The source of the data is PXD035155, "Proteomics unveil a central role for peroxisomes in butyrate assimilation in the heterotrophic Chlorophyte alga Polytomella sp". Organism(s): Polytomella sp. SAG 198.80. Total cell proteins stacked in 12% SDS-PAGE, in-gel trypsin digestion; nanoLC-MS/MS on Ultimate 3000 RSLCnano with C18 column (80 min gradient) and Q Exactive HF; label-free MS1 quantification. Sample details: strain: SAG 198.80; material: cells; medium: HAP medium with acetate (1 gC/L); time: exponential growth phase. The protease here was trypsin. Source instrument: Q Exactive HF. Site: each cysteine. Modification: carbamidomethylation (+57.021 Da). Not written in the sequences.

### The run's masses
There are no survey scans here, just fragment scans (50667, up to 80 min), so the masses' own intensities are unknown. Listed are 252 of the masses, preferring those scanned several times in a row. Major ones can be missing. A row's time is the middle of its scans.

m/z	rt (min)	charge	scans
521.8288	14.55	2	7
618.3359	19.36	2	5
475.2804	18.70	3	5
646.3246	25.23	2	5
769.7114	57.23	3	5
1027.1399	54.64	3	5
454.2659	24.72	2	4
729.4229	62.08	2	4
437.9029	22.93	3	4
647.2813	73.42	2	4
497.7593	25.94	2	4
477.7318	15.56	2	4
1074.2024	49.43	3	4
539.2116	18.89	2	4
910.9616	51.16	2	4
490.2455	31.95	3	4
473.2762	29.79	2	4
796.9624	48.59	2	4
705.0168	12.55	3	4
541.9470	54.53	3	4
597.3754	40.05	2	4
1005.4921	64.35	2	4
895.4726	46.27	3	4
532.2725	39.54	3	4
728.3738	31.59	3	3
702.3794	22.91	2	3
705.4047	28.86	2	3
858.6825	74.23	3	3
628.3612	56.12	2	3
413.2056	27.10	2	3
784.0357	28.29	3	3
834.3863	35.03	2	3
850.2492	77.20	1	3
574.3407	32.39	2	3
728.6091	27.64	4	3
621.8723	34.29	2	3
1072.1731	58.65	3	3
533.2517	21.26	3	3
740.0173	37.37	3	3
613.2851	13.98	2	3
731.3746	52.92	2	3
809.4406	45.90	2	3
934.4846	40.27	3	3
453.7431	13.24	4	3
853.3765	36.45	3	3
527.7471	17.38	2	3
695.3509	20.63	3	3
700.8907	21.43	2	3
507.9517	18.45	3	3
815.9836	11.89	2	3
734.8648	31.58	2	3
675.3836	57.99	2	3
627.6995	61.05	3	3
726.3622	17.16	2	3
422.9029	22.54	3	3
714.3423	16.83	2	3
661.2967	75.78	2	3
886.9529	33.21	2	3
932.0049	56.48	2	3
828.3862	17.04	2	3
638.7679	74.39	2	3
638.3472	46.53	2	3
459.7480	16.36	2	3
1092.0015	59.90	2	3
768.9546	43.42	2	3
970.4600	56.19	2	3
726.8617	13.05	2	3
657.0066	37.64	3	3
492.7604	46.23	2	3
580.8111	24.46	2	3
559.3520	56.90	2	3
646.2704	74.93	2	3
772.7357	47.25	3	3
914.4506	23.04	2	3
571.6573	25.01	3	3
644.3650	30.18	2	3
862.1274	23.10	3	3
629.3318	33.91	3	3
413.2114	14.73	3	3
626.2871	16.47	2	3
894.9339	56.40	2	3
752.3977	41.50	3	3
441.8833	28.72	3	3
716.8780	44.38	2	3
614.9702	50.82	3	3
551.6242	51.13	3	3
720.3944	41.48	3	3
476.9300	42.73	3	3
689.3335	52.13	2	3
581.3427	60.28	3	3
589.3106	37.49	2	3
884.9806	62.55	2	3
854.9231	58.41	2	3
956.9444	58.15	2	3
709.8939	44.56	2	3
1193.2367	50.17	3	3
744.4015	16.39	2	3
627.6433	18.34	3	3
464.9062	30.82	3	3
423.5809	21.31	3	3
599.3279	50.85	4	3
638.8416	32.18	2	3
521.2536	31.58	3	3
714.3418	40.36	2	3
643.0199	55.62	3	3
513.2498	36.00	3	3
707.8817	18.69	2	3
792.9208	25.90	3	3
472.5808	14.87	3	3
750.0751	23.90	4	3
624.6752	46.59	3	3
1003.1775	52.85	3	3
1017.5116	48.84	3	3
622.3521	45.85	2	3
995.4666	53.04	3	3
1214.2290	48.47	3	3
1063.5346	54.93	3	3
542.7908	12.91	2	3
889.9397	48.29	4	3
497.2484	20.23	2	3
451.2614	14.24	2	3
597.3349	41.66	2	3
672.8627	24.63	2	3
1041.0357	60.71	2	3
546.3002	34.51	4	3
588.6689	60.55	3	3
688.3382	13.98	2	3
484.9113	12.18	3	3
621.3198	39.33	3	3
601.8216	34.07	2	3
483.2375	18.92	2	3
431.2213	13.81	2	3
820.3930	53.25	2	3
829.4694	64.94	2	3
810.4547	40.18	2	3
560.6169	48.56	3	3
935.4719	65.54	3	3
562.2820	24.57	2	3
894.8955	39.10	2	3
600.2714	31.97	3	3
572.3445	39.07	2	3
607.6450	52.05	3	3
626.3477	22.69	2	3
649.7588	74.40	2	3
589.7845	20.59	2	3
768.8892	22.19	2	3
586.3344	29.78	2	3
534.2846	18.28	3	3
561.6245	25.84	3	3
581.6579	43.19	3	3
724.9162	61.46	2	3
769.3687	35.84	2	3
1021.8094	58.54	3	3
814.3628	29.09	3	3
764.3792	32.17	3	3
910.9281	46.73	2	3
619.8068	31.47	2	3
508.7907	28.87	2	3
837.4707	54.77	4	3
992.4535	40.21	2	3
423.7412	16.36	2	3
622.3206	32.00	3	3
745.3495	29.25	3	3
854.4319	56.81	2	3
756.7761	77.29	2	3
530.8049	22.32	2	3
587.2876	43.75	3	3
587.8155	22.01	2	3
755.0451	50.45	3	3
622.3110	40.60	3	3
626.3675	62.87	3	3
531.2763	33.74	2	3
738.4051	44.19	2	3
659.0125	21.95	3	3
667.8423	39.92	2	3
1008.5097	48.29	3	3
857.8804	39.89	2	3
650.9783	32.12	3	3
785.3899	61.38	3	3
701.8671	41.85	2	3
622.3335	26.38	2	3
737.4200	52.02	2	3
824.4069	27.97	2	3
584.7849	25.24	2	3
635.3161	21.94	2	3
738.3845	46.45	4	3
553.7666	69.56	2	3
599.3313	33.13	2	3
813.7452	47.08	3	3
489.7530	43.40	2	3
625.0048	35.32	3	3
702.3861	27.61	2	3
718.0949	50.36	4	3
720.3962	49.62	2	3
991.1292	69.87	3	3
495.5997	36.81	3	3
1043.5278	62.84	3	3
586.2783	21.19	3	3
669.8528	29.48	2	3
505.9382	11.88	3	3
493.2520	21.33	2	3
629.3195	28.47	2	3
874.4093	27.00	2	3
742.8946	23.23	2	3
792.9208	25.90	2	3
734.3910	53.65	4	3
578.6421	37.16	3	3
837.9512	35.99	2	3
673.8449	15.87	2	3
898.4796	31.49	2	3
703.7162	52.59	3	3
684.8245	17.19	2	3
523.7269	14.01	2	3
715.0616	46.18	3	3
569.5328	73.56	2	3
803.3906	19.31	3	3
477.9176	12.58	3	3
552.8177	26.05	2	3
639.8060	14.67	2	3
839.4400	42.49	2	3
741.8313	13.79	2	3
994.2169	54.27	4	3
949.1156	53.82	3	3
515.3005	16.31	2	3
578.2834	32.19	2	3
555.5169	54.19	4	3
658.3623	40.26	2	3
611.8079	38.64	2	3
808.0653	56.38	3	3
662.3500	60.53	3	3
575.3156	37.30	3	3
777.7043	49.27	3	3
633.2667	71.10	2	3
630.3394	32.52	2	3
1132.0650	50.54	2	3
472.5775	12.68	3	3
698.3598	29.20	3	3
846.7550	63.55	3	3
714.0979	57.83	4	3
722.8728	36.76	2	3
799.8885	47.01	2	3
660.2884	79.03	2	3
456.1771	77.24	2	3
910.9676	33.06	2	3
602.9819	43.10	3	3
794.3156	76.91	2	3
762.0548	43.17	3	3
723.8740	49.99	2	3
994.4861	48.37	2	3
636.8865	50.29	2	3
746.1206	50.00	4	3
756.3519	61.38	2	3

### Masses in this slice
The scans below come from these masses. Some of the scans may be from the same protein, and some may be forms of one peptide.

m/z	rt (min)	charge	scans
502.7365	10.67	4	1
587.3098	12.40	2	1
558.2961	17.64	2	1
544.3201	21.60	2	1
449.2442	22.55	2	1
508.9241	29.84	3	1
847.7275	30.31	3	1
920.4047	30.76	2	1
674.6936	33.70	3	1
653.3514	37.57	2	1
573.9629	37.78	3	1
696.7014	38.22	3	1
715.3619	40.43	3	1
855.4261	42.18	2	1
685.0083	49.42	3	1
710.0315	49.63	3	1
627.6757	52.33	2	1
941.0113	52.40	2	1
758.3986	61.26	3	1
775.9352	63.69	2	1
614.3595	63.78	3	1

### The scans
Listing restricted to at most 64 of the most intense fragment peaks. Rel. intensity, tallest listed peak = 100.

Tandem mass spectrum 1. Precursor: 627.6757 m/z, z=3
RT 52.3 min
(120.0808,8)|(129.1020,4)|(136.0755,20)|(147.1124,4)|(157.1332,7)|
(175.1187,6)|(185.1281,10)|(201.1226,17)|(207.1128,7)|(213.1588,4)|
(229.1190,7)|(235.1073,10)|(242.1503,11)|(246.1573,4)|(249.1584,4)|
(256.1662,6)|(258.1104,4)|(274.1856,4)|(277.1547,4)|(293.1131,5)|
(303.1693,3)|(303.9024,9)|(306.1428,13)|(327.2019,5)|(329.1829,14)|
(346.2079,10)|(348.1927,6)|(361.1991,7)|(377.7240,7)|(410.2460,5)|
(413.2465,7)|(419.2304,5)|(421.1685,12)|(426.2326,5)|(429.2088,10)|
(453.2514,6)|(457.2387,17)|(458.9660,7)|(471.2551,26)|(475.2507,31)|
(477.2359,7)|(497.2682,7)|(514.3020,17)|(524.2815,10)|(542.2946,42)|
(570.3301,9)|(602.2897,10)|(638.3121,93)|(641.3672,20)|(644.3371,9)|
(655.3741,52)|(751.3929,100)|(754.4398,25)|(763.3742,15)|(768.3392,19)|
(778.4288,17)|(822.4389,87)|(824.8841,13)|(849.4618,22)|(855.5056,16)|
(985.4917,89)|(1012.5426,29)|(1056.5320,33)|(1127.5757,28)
Best hit: IAAASGALVAAYALYEQAK
Match probability: 99%
Source protein: C-22 sterol desaturase (PPAR00522_LOCUS12747, A0A7S0V0I1, Polytomella parva)
Assignments:
147.1124 → y1
346.2079 → y3
475.2507 → y4
638.3121 → y5
751.3929 → y6
822.4389 → y7
985.4917 → y8
1056.5320 → y9
1127.5757 → y10
185.1281 → b2
256.1662 → b3
327.2019 → b4
471.2551 → b6
542.2946 → b7
655.3741 → b8
754.4398 → b9
129.1020 → y1-H2O
201.1226 → y2-NH3
329.1829 → y3-NH3
457.2387 → y4-H2O
453.2514 → b6-H2O
524.2815 → b7-H2O
157.1332 → a2
207.1128 → AY-CO internal
213.1588 → LV internal
235.1073 → AY internal
242.1503 → GAL internal
249.1584 → LY-CO internal
277.1547 → LY internal
293.1131 → YE internal
306.1428 → AAY internal
348.1927 → YAL internal
419.2304 → AYAL internal
421.1685 → YEQ internal
477.2359 → ALYE internal
136.0755 → immonium Y

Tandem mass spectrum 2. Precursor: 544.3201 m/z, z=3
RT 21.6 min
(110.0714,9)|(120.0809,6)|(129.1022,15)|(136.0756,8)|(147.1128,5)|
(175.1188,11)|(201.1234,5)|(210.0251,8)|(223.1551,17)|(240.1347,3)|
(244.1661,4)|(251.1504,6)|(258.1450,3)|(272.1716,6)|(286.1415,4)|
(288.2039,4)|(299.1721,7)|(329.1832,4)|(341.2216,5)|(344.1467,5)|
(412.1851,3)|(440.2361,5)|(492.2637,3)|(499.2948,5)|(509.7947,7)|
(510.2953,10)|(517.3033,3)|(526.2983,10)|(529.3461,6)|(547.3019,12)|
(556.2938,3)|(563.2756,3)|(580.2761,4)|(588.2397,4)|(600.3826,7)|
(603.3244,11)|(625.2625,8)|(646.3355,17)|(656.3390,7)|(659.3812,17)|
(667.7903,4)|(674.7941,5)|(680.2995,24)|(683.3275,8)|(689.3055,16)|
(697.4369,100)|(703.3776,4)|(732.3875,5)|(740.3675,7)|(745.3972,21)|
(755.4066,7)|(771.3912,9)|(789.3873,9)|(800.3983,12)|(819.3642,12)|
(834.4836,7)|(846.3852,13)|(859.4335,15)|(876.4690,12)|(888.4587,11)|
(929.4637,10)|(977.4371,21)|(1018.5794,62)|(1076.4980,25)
Best hit: AKELGLPSHPAGLLAR as its M+1 isotope
Match probability: 99%
Source protein: Uncharacterized protein (PPAR00522_LOCUS418, A0A7S0UNZ0, Polytomella parva)
Assignments:
175.1188 → y1
529.3461 → y5
600.3826 → y6
697.4369 → y7
1018.5794 → y10
509.7947 → y10++
329.1832 → b3
499.2948 → b5
110.0714 → immonium H
510.2953 → y10++ M+1

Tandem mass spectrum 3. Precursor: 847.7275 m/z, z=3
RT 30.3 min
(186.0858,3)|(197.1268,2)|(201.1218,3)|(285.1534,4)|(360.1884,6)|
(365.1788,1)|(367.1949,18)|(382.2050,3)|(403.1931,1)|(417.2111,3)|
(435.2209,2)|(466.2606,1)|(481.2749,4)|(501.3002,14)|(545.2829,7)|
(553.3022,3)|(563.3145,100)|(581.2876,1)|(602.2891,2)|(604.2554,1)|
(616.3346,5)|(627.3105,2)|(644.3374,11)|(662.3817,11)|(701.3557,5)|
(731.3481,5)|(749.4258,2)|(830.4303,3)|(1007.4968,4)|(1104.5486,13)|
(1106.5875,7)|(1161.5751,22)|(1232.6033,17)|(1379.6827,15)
Best hit: DLNQETSQM(ox)VFAGPYLDDPKEK
Match probability: 90%
Source protein: C-22 sterol desaturase (PPAR00522_LOCUS12747, A0A7S0V0I1, Polytomella parva)
Assignments:
501.3002 → y4
616.3346 → y5
731.3481 → y6
1007.4968 → y8
1104.5486 → y9
1161.5751 → y10
581.2876 → y10++
1232.6033 → y11
1379.6827 → y12
201.1218 → a2
604.2554 → PYLDD internal

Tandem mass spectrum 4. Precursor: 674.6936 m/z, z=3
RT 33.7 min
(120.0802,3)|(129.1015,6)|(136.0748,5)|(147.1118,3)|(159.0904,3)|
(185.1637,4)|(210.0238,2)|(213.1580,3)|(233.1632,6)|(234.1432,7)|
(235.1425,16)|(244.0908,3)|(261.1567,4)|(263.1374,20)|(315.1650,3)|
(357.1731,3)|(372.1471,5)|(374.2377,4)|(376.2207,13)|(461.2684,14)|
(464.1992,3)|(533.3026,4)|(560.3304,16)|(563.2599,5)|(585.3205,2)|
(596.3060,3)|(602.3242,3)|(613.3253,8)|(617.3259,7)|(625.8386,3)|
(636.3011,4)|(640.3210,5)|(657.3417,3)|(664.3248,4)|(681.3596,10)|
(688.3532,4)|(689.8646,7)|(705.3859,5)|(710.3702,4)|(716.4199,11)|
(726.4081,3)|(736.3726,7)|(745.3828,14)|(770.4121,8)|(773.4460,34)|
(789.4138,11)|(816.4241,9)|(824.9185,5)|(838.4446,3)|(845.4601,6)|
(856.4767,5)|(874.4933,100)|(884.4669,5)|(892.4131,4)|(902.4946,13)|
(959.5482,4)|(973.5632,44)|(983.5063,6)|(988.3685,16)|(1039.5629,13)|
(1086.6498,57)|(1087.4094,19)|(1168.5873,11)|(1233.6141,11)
Best hit: KQDQIIQEHLQQWLSK
Match probability: 99%
Source protein: C-22 sterol desaturase (PPAR00522_LOCUS12747, A0A7S0V0I1, Polytomella parva)
Assignments:
147.1118 → y1
234.1432 → y2
533.3026 → y4
789.4138 → y6
902.4946 → y7
1039.5629 → y8
1168.5873 → y9
705.3859 → y11++
613.3253 → b5
726.4081 → b6
983.5063 → b8
617.3259 → b10++
681.3596 → b11++
745.3828 → b12++
129.1015 → y1-H2O
640.3210 → y10-NH3++
120.0802 → b2-H2O++
596.3060 → b5-NH3
736.3726 → b12-H2O++
159.0904 → immonium W

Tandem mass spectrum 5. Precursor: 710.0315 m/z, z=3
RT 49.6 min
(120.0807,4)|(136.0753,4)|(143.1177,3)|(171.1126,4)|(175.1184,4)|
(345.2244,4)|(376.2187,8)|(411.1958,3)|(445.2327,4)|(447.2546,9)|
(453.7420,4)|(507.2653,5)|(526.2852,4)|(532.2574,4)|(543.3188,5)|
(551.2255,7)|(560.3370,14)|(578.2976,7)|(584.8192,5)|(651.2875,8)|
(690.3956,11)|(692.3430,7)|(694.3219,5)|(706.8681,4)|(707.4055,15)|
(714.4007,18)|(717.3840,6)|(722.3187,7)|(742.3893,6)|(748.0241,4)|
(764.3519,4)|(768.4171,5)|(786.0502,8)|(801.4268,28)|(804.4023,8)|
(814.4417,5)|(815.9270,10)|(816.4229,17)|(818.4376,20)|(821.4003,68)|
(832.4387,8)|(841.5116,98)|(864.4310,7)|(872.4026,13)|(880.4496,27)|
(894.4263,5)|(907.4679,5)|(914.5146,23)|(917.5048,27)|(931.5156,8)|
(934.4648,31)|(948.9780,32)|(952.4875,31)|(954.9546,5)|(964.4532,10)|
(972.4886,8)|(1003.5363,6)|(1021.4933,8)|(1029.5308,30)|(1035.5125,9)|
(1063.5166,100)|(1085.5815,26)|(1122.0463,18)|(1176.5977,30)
Best hit: VAAQHANELELMNFLAAASK
Match probability: 99%
Source protein: Uncharacterized protein (PPAR00522_LOCUS418, A0A7S0UNZ0, Polytomella parva)
Assignments:
376.2187 → y4
447.2546 → y5
560.3370 → y6
707.4055 → y7
952.4875 → y9
171.1126 → b2
507.2653 → b5
578.2976 → b6
692.3430 → b7
411.1958 → b8++
934.4648 → b9
1063.5166 → b10
532.2574 → b10++
1176.5977 → b11
543.3188 → y6-NH3
143.1177 → a2
1035.5125 → a10
120.0807 → immonium F

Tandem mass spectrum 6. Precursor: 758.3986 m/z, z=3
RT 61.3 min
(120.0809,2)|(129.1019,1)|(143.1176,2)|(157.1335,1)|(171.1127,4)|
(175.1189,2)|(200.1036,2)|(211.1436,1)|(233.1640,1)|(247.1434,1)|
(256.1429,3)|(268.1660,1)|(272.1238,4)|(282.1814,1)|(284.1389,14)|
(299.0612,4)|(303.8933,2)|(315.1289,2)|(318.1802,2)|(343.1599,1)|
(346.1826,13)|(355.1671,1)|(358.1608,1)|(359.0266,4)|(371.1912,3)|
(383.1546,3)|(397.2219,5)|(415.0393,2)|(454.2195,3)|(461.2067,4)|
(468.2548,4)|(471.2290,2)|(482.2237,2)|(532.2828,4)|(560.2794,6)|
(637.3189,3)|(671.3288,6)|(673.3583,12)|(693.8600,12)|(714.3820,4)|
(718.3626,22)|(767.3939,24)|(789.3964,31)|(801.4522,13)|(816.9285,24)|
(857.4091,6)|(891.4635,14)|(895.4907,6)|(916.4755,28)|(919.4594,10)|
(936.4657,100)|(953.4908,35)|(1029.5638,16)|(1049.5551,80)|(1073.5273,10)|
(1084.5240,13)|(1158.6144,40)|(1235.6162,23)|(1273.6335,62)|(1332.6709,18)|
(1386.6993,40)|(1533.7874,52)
Best hit: VAAQDGVVFIDEIDKIVDGNR
Match probability: 99%
Source protein: Clp ATPase C-terminal domain-containing protein (PPAR00522_LOCUS17957, A0A7S0YNU9, Polytomella parva)
Assignments:
175.1189 → y1
346.1826 → y3
461.2067 → y4
560.2794 → y5
673.3583 → y6
801.4522 → y7
916.4755 → y8
1029.5638 → y9
1158.6144 → y10
1273.6335 → y11
637.3189 → y11++
1386.6993 → y12
693.8600 → y12++
1533.7874 → y13
767.3939 → y13++
816.9285 → y14++
171.1127 → b2
272.1238 → y5-NH3++
143.1176 → a2
200.1036 → AQ internal
247.1434 → VF internal
315.1289 → AQD internal
358.1608 → IDE internal
371.1912 → DGVV internal
120.0809 → immonium F

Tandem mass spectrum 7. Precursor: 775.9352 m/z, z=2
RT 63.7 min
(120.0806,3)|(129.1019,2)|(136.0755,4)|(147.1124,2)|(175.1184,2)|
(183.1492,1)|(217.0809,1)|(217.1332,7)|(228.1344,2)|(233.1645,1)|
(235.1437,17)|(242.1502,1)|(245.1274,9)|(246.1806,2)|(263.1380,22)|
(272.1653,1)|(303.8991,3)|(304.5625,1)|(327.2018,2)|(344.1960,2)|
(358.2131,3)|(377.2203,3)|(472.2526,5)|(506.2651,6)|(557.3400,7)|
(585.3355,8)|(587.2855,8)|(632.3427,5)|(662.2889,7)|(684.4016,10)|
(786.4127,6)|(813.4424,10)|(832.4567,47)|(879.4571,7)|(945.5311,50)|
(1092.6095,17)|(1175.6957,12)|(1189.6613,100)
Best hit: YVVPFIGGIVEMVK
Match probability: 99%
Source protein: C-22 sterol desaturase (PPAR00522_LOCUS12747, A0A7S0V0I1, Polytomella parva)
Assignments:
147.1124 → y1
246.1806 → y2
377.2203 → y3
506.2651 → y4
832.4567 → y8
1092.6095 → y10
1189.6613 → y11
263.1380 → b2
129.1019 → y1-H2O
245.1274 → b2-H2O
344.1960 → b3-H2O
235.1437 → a2
228.1344 → IGG internal
327.2018 → GGIV internal
358.2131 → PFI internal
472.2526 → PFIGG internal
585.3355 → PFIGGI internal
120.0806 → immonium F
136.0755 → immonium Y

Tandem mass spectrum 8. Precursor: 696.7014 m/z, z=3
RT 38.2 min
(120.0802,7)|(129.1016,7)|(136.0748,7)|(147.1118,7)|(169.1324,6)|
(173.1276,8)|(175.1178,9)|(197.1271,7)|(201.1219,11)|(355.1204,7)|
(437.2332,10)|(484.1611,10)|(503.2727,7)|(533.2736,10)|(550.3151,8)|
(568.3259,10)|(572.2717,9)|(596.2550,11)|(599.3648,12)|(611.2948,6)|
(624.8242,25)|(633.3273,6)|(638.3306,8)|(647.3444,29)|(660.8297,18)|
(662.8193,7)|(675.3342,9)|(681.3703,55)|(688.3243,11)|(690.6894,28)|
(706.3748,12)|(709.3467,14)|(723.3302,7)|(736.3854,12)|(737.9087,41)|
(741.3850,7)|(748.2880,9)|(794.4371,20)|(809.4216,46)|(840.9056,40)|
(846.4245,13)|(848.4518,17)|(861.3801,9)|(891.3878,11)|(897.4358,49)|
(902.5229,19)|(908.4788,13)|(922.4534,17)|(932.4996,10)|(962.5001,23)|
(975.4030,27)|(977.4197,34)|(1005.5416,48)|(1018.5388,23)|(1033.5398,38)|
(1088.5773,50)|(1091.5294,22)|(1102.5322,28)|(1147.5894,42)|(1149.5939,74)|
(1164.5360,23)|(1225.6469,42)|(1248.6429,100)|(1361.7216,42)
Best hit: QNEELLLTEGVRPVFTDK
Match probability: 90%
Source protein: Clp ATPase C-terminal domain-containing protein (PPAR00522_LOCUS17957, A0A7S0YNU9, Polytomella parva)
Assignments:
147.1118 → y1
706.3748 → y6
1018.5388 → y9
1147.5894 → y10
1248.6429 → y11
624.8242 → y11++
1361.7216 → y12
681.3703 → y12++
737.9087 → y13++
794.4371 → y14++
129.1016 → y1-H2O
355.1204 → b3-NH3
484.1611 → b4-NH3
596.2550 → b5-H2O
709.3467 → b6-H2O
962.5001 → b17-H2O++
690.6894 → parent-H2O+++
120.0802 → immonium F

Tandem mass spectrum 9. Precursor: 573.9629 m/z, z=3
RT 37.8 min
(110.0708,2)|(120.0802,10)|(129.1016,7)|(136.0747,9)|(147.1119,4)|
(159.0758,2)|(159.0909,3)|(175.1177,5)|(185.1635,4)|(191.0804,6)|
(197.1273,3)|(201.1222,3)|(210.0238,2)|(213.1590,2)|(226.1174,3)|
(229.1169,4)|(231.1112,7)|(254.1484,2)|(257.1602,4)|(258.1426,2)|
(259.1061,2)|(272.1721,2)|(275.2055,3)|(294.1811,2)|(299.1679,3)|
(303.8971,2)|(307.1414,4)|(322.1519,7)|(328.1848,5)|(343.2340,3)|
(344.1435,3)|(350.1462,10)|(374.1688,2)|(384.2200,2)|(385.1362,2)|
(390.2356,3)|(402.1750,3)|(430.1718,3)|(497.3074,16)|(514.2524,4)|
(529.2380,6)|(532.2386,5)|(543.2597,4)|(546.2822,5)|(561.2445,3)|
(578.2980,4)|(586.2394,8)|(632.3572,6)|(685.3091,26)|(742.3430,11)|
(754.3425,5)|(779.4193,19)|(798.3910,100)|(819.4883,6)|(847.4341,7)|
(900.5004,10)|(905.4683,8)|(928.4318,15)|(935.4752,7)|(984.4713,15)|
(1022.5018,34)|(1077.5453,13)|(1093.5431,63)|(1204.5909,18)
Best hit: ADIDVIANEFEIDKK
Match probability: 98%
Source protein: Nascent polypeptide-associated complex subunit alpha-like UBA domain-containing protein (PPAR00522_LOCUS21641, A0A7S0YQP6, Polytomella parva)
Assignments:
147.1119 → y1
275.2055 → y2
390.2356 → y3
632.3572 → y5
779.4193 → y6
1022.5018 → y8
1093.5431 → y9
514.2524 → b5
129.1016 → y1-H2O
159.0758 → a2
299.1679 → IAN internal
328.1848 → IDV internal
344.1435 → DID internal
120.0802 → immonium F

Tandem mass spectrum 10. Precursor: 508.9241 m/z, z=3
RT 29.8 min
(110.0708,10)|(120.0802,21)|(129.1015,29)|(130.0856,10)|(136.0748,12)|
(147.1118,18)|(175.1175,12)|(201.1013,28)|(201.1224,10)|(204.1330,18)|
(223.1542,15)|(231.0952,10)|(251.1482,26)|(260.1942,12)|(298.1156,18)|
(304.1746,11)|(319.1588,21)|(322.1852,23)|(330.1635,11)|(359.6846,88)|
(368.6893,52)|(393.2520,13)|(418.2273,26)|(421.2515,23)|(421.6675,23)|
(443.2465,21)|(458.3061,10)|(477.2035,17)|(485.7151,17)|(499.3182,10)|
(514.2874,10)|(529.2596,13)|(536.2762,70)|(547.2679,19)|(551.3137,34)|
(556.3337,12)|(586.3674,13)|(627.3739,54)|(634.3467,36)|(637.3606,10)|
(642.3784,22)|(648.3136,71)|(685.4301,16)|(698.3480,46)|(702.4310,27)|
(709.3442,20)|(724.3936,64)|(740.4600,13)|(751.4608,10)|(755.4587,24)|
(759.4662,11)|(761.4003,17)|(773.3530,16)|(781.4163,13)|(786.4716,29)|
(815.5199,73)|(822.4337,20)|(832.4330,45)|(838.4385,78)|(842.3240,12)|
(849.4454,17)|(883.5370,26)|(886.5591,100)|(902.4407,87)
Best hit: unknown

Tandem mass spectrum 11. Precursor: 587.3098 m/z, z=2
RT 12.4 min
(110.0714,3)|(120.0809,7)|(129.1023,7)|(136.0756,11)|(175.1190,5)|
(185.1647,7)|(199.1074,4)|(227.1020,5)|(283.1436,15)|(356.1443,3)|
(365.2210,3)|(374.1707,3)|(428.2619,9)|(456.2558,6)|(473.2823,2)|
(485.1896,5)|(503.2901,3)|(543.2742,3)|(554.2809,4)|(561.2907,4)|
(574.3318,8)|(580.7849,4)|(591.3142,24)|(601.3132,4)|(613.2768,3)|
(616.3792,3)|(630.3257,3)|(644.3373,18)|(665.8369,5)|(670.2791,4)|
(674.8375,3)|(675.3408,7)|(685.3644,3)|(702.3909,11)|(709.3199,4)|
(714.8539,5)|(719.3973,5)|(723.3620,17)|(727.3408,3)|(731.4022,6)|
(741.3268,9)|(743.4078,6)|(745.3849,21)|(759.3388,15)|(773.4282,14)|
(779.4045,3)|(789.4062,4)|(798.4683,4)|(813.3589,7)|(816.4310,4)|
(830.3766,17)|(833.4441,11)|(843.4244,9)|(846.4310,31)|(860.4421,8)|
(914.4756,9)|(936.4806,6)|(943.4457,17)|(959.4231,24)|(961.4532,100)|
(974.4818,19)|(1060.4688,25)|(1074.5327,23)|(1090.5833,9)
Best hit: VLDTTSEGPVR
Match probability: 99%
Source protein: Uncharacterized protein (PPAR00522_LOCUS5019, A0A7S0UTC0, Polytomella parva)
Assignments:
175.1190 → y1
428.2619 → y4
644.3373 → y6
745.3849 → y7
846.4310 → y8
961.4532 → y9
1074.5327 → y10
943.4457 → y9-H2O
185.1647 → a2

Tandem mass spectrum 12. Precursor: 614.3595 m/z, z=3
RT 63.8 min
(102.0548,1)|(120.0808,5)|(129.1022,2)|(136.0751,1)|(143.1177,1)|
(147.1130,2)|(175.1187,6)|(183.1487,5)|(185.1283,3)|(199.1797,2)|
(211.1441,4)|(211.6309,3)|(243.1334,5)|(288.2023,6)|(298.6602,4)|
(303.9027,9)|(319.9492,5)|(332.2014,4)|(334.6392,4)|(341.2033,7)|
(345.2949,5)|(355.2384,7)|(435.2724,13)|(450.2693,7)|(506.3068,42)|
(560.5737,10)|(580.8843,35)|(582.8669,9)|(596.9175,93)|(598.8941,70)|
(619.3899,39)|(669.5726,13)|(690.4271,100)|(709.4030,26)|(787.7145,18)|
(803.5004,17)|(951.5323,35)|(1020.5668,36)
Best hit: VDQRPLIESLALAFIR
Match probability: 99%
Source protein: Uncharacterized protein (PPAR00522_LOCUS418, A0A7S0UNZ0, Polytomella parva)
Assignments:
175.1187 → y1
288.2023 → y2
435.2724 → y3
506.3068 → y4
619.3899 → y5
690.4271 → y6
298.6602 → b5++
709.4030 → b6
951.5323 → b8
183.1487 → PL-CO internal
185.1283 → LA internal
211.1441 → PL internal
243.1334 → IE internal
102.0548 → immonium E
120.0808 → immonium F

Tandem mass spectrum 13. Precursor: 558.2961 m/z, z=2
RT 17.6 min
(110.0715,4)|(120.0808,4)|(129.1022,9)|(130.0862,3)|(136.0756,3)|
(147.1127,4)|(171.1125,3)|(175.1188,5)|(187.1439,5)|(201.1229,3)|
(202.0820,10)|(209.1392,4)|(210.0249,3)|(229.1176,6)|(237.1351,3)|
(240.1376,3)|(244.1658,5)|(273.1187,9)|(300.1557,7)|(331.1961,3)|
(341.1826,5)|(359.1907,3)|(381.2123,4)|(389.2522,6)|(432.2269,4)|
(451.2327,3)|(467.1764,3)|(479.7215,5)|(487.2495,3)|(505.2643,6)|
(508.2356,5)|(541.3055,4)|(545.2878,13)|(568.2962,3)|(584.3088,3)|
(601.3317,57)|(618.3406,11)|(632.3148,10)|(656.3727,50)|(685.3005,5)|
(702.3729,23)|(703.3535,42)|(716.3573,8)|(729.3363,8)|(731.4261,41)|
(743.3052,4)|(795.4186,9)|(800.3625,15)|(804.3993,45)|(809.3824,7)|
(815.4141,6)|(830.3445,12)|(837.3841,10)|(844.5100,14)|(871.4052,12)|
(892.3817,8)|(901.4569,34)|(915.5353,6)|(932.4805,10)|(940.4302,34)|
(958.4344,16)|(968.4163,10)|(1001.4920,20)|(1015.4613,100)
Best hit: TLPTASPLCR
Match probability: 99%
Source protein: Uncharacterized protein (PPAR00522_LOCUS418, A0A7S0UNZ0, Polytomella parva)
Assignments:
175.1188 → y1
545.2878 → y4
632.3148 → y5
703.3535 → y6
804.3993 → y7
901.4569 → y8
451.2327 → y8++
187.1439 → a2
Apparently also in the isolation window: IDAVDPDTIR [z=2] - b2 229.1176, b3 300.1557, y3 389.2522, y5 601.3317, y6 716.3573, y9 1001.4920

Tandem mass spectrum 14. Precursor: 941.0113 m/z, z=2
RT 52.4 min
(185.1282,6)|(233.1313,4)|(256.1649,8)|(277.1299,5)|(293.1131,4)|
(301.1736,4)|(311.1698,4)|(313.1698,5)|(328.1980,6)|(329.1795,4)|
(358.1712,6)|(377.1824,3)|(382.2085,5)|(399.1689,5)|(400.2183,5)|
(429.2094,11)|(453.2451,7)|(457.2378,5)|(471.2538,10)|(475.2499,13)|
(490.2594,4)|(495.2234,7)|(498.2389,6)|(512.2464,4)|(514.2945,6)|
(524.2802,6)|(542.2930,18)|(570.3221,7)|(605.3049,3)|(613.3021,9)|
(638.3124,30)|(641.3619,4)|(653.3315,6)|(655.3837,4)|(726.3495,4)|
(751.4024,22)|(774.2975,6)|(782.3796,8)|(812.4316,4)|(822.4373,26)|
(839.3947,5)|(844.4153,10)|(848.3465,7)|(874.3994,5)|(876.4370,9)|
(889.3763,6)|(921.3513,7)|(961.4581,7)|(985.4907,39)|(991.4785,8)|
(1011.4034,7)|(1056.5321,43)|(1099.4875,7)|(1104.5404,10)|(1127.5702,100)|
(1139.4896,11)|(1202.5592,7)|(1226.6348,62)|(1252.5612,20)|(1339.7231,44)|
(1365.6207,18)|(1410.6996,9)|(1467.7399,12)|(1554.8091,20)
The same neutral mass as scan 1, at another charge and at about the same time. The peaks in common include that scan's b8, y4, y5, y6, y7, y8, y9 and y10.
Best hit: IAAASGALVAAYALYEQAK
Match probability: 99%
Source protein: C-22 sterol desaturase (PPAR00522_LOCUS12747, A0A7S0V0I1, Polytomella parva)
Assignments:
475.2499 → y4
638.3124 → y5
751.4024 → y6
822.4373 → y7
985.4907 → y8
1056.5321 → y9
1127.5702 → y10
1226.6348 → y11
1339.7231 → y12
1554.8091 → y15
185.1282 → b2
256.1649 → b3
471.2538 → b6
542.2930 → b7
655.3837 → b8
328.1980 → y3-H2O
329.1795 → y3-NH3
457.2378 → y4-H2O
605.3049 → y11-NH3++
453.2451 → b6-H2O
524.2802 → b7-H2O
514.2945 → a7
293.1131 → YE internal
377.1824 → AAYA internal

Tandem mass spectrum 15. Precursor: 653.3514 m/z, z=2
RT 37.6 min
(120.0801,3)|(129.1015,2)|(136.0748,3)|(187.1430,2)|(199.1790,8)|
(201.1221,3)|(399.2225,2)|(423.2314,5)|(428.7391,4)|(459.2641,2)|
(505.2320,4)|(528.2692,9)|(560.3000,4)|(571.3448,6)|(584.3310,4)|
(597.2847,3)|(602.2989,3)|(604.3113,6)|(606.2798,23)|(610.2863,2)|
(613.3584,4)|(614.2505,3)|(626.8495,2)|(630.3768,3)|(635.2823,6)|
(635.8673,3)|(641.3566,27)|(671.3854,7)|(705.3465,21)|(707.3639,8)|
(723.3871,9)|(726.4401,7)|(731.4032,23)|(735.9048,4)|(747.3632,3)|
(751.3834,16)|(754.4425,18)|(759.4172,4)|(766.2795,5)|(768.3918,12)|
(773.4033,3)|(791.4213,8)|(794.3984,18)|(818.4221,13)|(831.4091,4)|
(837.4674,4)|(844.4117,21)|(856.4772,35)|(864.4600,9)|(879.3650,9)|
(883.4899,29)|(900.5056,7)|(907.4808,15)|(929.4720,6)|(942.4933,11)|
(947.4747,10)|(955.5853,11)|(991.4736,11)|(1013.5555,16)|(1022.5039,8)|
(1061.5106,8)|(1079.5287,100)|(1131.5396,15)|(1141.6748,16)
Best hit: LLGDLSFNAVEK
Match probability: 99%
Source protein: Clp ATPase C-terminal domain-containing protein (PPAR00522_LOCUS17957, A0A7S0YNU9, Polytomella parva)
Assignments:
560.3000 → y5
707.3639 → y6
794.3984 → y7
907.4808 → y8
1022.5039 → y9
1079.5287 → y10
399.2225 → b4
129.1015 → y1-H2O
1061.5106 → y10-H2O
199.1790 → a2
120.0801 → immonium F
Apparently also in the isolation window: KLQDVFPNASPEAADLLK [z=3] - y6 630.3768, b6 731.4032, y7 759.4172, b8 942.4933

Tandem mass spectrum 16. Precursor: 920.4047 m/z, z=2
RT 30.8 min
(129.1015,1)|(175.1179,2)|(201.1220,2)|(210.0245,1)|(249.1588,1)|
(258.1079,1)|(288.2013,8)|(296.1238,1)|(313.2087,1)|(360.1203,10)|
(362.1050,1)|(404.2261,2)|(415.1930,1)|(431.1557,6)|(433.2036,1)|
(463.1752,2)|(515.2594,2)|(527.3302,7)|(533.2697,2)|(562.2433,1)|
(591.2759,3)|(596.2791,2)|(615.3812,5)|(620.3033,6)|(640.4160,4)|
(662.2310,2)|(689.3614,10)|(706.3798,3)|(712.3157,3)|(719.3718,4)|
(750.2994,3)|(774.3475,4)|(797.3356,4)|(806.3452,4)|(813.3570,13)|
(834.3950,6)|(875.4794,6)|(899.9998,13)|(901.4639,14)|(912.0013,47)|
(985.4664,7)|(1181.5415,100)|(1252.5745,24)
Best hit: EVPDM(ox)APSYDVSEWAK
Match probability: 99%
Source protein: Uncharacterized protein (PPAR00522_LOCUS418, A0A7S0UNZ0, Polytomella parva)
Assignments:
404.2261 → y3
533.2697 → y4
620.3033 → y5
719.3718 → y6
834.3950 → y7
1181.5415 → y10
591.2759 → y10++
1252.5745 → y11
806.3452 → y14++
129.1015 → y1-H2O
515.2594 → y4-H2O
774.3475 → y14-CH4SO++
797.3356 → y14-H2O++
201.1220 → a2
360.1203 → PDM(ox) internal
431.1557 → PDM(ox)A internal

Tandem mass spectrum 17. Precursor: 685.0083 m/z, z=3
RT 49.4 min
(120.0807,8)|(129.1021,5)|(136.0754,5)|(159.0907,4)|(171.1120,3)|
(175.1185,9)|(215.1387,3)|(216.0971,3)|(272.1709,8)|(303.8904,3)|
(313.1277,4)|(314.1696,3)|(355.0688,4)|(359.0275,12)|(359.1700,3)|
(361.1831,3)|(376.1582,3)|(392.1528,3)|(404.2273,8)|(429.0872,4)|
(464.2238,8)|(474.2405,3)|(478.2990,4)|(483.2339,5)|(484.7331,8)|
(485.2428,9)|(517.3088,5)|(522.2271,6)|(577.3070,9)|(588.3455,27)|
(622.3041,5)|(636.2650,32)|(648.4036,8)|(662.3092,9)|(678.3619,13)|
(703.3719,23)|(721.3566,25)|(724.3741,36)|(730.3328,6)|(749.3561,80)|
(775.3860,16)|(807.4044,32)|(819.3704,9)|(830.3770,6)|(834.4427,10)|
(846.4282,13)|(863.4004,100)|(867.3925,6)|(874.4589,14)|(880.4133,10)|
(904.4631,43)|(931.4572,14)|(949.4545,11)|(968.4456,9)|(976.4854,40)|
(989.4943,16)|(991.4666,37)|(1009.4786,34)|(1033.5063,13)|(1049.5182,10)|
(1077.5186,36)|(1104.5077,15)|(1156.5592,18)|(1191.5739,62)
Best hit: SRYDNLISQICDAIQTR
Match probability: 99%
Source protein: Uncharacterized protein (PPAR00522_LOCUS418, A0A7S0UNZ0, Polytomella parva)
Assignments:
175.1185 → y1
404.2273 → y3
517.3088 → y4
588.3455 → y5
703.3719 → y6
863.4004 → y7
976.4854 → y8
1191.5739 → y10
522.2271 → b4
636.2650 → b5
749.3561 → b6
1077.5186 → b9
931.4572 → b8-H2O
721.3566 → a6
216.0971 → SQ internal
136.0754 → immonium Y

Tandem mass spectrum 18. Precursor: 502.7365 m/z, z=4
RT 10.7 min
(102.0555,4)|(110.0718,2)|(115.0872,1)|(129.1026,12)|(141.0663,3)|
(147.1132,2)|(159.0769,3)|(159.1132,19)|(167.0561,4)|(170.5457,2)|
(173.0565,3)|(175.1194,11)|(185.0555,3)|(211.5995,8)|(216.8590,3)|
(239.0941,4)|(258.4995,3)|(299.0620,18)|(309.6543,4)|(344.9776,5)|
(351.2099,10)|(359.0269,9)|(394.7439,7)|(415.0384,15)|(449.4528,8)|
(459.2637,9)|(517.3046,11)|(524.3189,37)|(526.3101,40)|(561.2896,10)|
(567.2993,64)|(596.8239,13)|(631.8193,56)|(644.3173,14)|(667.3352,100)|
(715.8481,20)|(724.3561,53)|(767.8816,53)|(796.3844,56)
Best hit: SVDN(deam)GSNAESEERKESIR
Match probability: 50%
Also possible: SVDNGSNAESEERKESIR as its M+1 isotope (prob. 40%)
The extra dalton could be deamidation or an isotope peak.
Source protein: Uncharacterized protein (PPAR00522_LOCUS418, A0A7S0UNZ0, Polytomella parva)
Assignments, assuming the first:
175.1194 → y1
394.7439 → y6++
459.2637 → y7++
567.2993 → y9++
631.8193 → y10++
667.3352 → y11++
724.3561 → y12++
767.8816 → y13++
796.3844 → y14++
715.8481 → y12-NH3++
159.1132 → a2
173.0565 → N(deam)G internal
102.0555 → immonium E

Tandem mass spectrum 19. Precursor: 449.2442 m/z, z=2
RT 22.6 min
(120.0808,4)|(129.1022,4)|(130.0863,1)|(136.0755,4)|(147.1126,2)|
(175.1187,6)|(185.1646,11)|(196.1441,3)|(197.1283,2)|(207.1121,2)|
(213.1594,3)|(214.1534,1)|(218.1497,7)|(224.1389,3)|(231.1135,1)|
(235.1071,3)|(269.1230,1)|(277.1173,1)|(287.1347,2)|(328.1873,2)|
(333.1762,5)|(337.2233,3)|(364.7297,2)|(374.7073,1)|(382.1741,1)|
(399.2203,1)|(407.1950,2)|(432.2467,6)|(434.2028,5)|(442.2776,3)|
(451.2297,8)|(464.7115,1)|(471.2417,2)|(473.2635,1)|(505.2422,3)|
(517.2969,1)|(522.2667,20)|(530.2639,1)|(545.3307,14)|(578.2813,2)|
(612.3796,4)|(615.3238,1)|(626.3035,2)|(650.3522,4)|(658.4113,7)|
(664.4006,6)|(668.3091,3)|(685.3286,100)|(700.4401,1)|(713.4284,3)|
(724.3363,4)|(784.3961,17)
Best hit: LVYAFER
Match probability: 99%
Source protein: Uncharacterized protein (PPAR00522_LOCUS418, A0A7S0UNZ0, Polytomella parva)
Assignments:
175.1187 → y1
451.2297 → y3
522.2667 → y4
685.3286 → y5
784.3961 → y6
213.1594 → b2
287.1347 → y2-NH3
434.2028 → y3-NH3
505.2422 → y4-NH3
668.3091 → y5-NH3
185.1646 → a2
207.1121 → YA-CO internal
235.1071 → YA internal
277.1173 → FE internal
382.1741 → YAF internal
120.0808 → immonium F
136.0755 → immonium Y

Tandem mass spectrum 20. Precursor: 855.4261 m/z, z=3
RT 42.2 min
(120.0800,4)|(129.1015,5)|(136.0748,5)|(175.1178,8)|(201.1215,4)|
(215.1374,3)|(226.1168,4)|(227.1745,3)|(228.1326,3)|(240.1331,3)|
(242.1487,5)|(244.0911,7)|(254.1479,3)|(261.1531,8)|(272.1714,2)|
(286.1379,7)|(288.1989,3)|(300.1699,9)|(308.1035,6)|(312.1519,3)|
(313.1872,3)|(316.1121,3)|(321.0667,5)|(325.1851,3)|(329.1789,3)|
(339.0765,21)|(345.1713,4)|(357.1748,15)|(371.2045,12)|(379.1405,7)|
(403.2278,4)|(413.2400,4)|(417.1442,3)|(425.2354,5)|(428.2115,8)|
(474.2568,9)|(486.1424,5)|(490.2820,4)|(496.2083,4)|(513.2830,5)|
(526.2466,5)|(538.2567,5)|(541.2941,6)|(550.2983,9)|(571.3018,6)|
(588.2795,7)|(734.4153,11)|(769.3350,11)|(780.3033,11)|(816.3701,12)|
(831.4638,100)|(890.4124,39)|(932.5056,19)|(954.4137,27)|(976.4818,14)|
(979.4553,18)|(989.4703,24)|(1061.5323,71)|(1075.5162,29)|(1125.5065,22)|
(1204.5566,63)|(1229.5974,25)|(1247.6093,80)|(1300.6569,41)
Best hit: KIASGFGGGGGADEIGEETPAIFLDR
Match probability: 90%
Source protein: Bacterial surface antigen (D15) domain-containing protein (PPAR00522_LOCUS9317, A0A7S0UV98, Polytomella parva)
Assignments:
175.1178 → y1
403.2278 → y3
550.2983 → y4
734.4153 → y6
831.4638 → y7
932.5056 → y8
1247.6093 → y11
1075.5162 → b13
538.2567 → b13++
1204.5566 → b14
1229.5974 → y11-H2O
244.0911 → GAD internal
316.1121 → ADE internal
329.1789 → IASG internal
120.0800 → immonium F

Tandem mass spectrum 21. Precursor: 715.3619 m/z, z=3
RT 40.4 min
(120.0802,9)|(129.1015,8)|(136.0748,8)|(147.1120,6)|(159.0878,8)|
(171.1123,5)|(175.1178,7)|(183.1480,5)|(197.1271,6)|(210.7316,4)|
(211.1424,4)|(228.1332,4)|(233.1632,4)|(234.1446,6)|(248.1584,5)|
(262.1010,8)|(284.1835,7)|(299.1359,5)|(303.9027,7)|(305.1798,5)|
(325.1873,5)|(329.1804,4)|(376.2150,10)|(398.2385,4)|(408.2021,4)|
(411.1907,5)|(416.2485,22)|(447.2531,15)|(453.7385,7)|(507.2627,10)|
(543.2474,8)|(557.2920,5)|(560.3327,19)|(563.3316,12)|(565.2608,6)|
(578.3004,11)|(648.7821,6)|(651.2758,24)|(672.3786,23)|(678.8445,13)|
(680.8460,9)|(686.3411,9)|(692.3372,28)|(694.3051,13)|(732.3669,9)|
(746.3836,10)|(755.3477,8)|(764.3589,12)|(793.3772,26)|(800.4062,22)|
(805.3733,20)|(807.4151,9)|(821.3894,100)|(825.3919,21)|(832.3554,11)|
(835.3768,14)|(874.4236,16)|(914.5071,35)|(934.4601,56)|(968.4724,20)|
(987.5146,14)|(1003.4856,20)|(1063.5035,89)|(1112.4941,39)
Compared with scan 5, the neutral mass is about 15.99 Da heavier. The peaks in common include that scan's b6, b7, b8++, b9, b10, y4, y5 and y6. Shifted by that mass: scan 5's y9 to 968.4724.
Best hit: VAAQHANELELM(ox)NFLAAASK
Match probability: 99%
Source protein: Uncharacterized protein (PPAR00522_LOCUS418, A0A7S0UNZ0, Polytomella parva)
Assignments:
147.1120 → y1
234.1446 → y2
305.1798 → y3
376.2150 → y4
447.2531 → y5
560.3327 → y6
968.4724 → y9
171.1123 → b2
507.2627 → b5
578.3004 → b6
692.3372 → b7
821.3894 → b8
411.1907 → b8++
934.4601 → b9
1063.5035 → b10
129.1015 → y1-H2O
120.0802 → immonium F

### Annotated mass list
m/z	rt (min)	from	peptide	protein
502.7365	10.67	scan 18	SVDN(deam)GSNAESEERKESIR (uncertain)	Uncharacterized protein (A0A7S0UNZ0)
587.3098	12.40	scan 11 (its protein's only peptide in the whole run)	VLDTTSEGPVR	Uncharacterized protein (A0A7S0UTC0) (rests on one peptide)
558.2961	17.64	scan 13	TLPTASPLCR	Uncharacterized protein (A0A7S0UNZ0)
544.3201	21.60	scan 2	AKELGLPSHPAGLLAR as its M+1 isotope	Uncharacterized protein (A0A7S0UNZ0)
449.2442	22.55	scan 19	LVYAFER	Uncharacterized protein (A0A7S0UNZ0)
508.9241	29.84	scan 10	not assigned	-
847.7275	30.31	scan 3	DLNQETSQM(ox)VFAGPYLDDPKEK	C-22 sterol desaturase (A0A7S0V0I1)
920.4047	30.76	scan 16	EVPDM(ox)APSYDVSEWAK	Uncharacterized protein (A0A7S0UNZ0)
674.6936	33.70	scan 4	KQDQIIQEHLQQWLSK	C-22 sterol desaturase (A0A7S0V0I1)
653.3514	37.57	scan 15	LLGDLSFNAVEK	Clp ATPase C-terminal domain-containing protein (A0A7S0YNU9)
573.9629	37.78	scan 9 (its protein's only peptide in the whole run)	ADIDVIANEFEIDKK	Nascent polypeptide-associated complex subunit alpha-like UBA domain-containing protein (A0A7S0YQP6) (rests on one peptide)
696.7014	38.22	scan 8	QNEELLLTEGVRPVFTDK	Clp ATPase C-terminal domain-containing protein (A0A7S0YNU9)
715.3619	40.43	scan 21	VAAQHANELELM(ox)NFLAAASK	Uncharacterized protein (A0A7S0UNZ0)
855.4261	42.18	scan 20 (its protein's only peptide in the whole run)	KIASGFGGGGGADEIGEETPAIFLDR	Bacterial surface antigen (D15) domain-containing protein (A0A7S0UV98) (rests on one peptide)
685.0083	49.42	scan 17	SRYDNLISQICDAIQTR	Uncharacterized protein (A0A7S0UNZ0)
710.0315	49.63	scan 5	VAAQHANELELMNFLAAASK	Uncharacterized protein (A0A7S0UNZ0)
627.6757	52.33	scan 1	IAAASGALVAAYALYEQAK	C-22 sterol desaturase (A0A7S0V0I1)
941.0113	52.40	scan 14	IAAASGALVAAYALYEQAK	C-22 sterol desaturase (A0A7S0V0I1)
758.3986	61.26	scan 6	VAAQDGVVFIDEIDKIVDGNR	Clp ATPase C-terminal domain-containing protein (A0A7S0YNU9)
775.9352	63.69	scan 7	YVVPFIGGIVEMVK	C-22 sterol desaturase (A0A7S0V0I1)
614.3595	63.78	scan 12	VDQRPLIESLALAFIR	Uncharacterized protein (A0A7S0UNZ0)

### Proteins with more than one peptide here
- Scans 1, 3, 4, 7 and 14: 4 peptides of C-22 sterol desaturase (PPAR00522_LOCUS12747, A0A7S0V0I1, Polytomella parva). These scans cover residues 37-55, 73-86, 181-196 and 208-229 of its 528 residues.
- Scans 2, 5, 12, 13, 16, 17, 18, 19 and 21: 8 peptides of Uncharacterized protein (PPAR00522_LOCUS418, A0A7S0UNZ0, Polytomella parva). These scans cover residues 130-145, 152-168, 191-206, 310-319, 356-375, 382-397, 463-480 and 510-516 of its 578 residues.
- Scans 6, 8 and 15: 3 peptides of Clp ATPase C-terminal domain-containing protein (PPAR00522_LOCUS17957, A0A7S0YNU9, Polytomella parva). These scans cover residues 45-65, 157-174 and 205-216 of its 255 residues.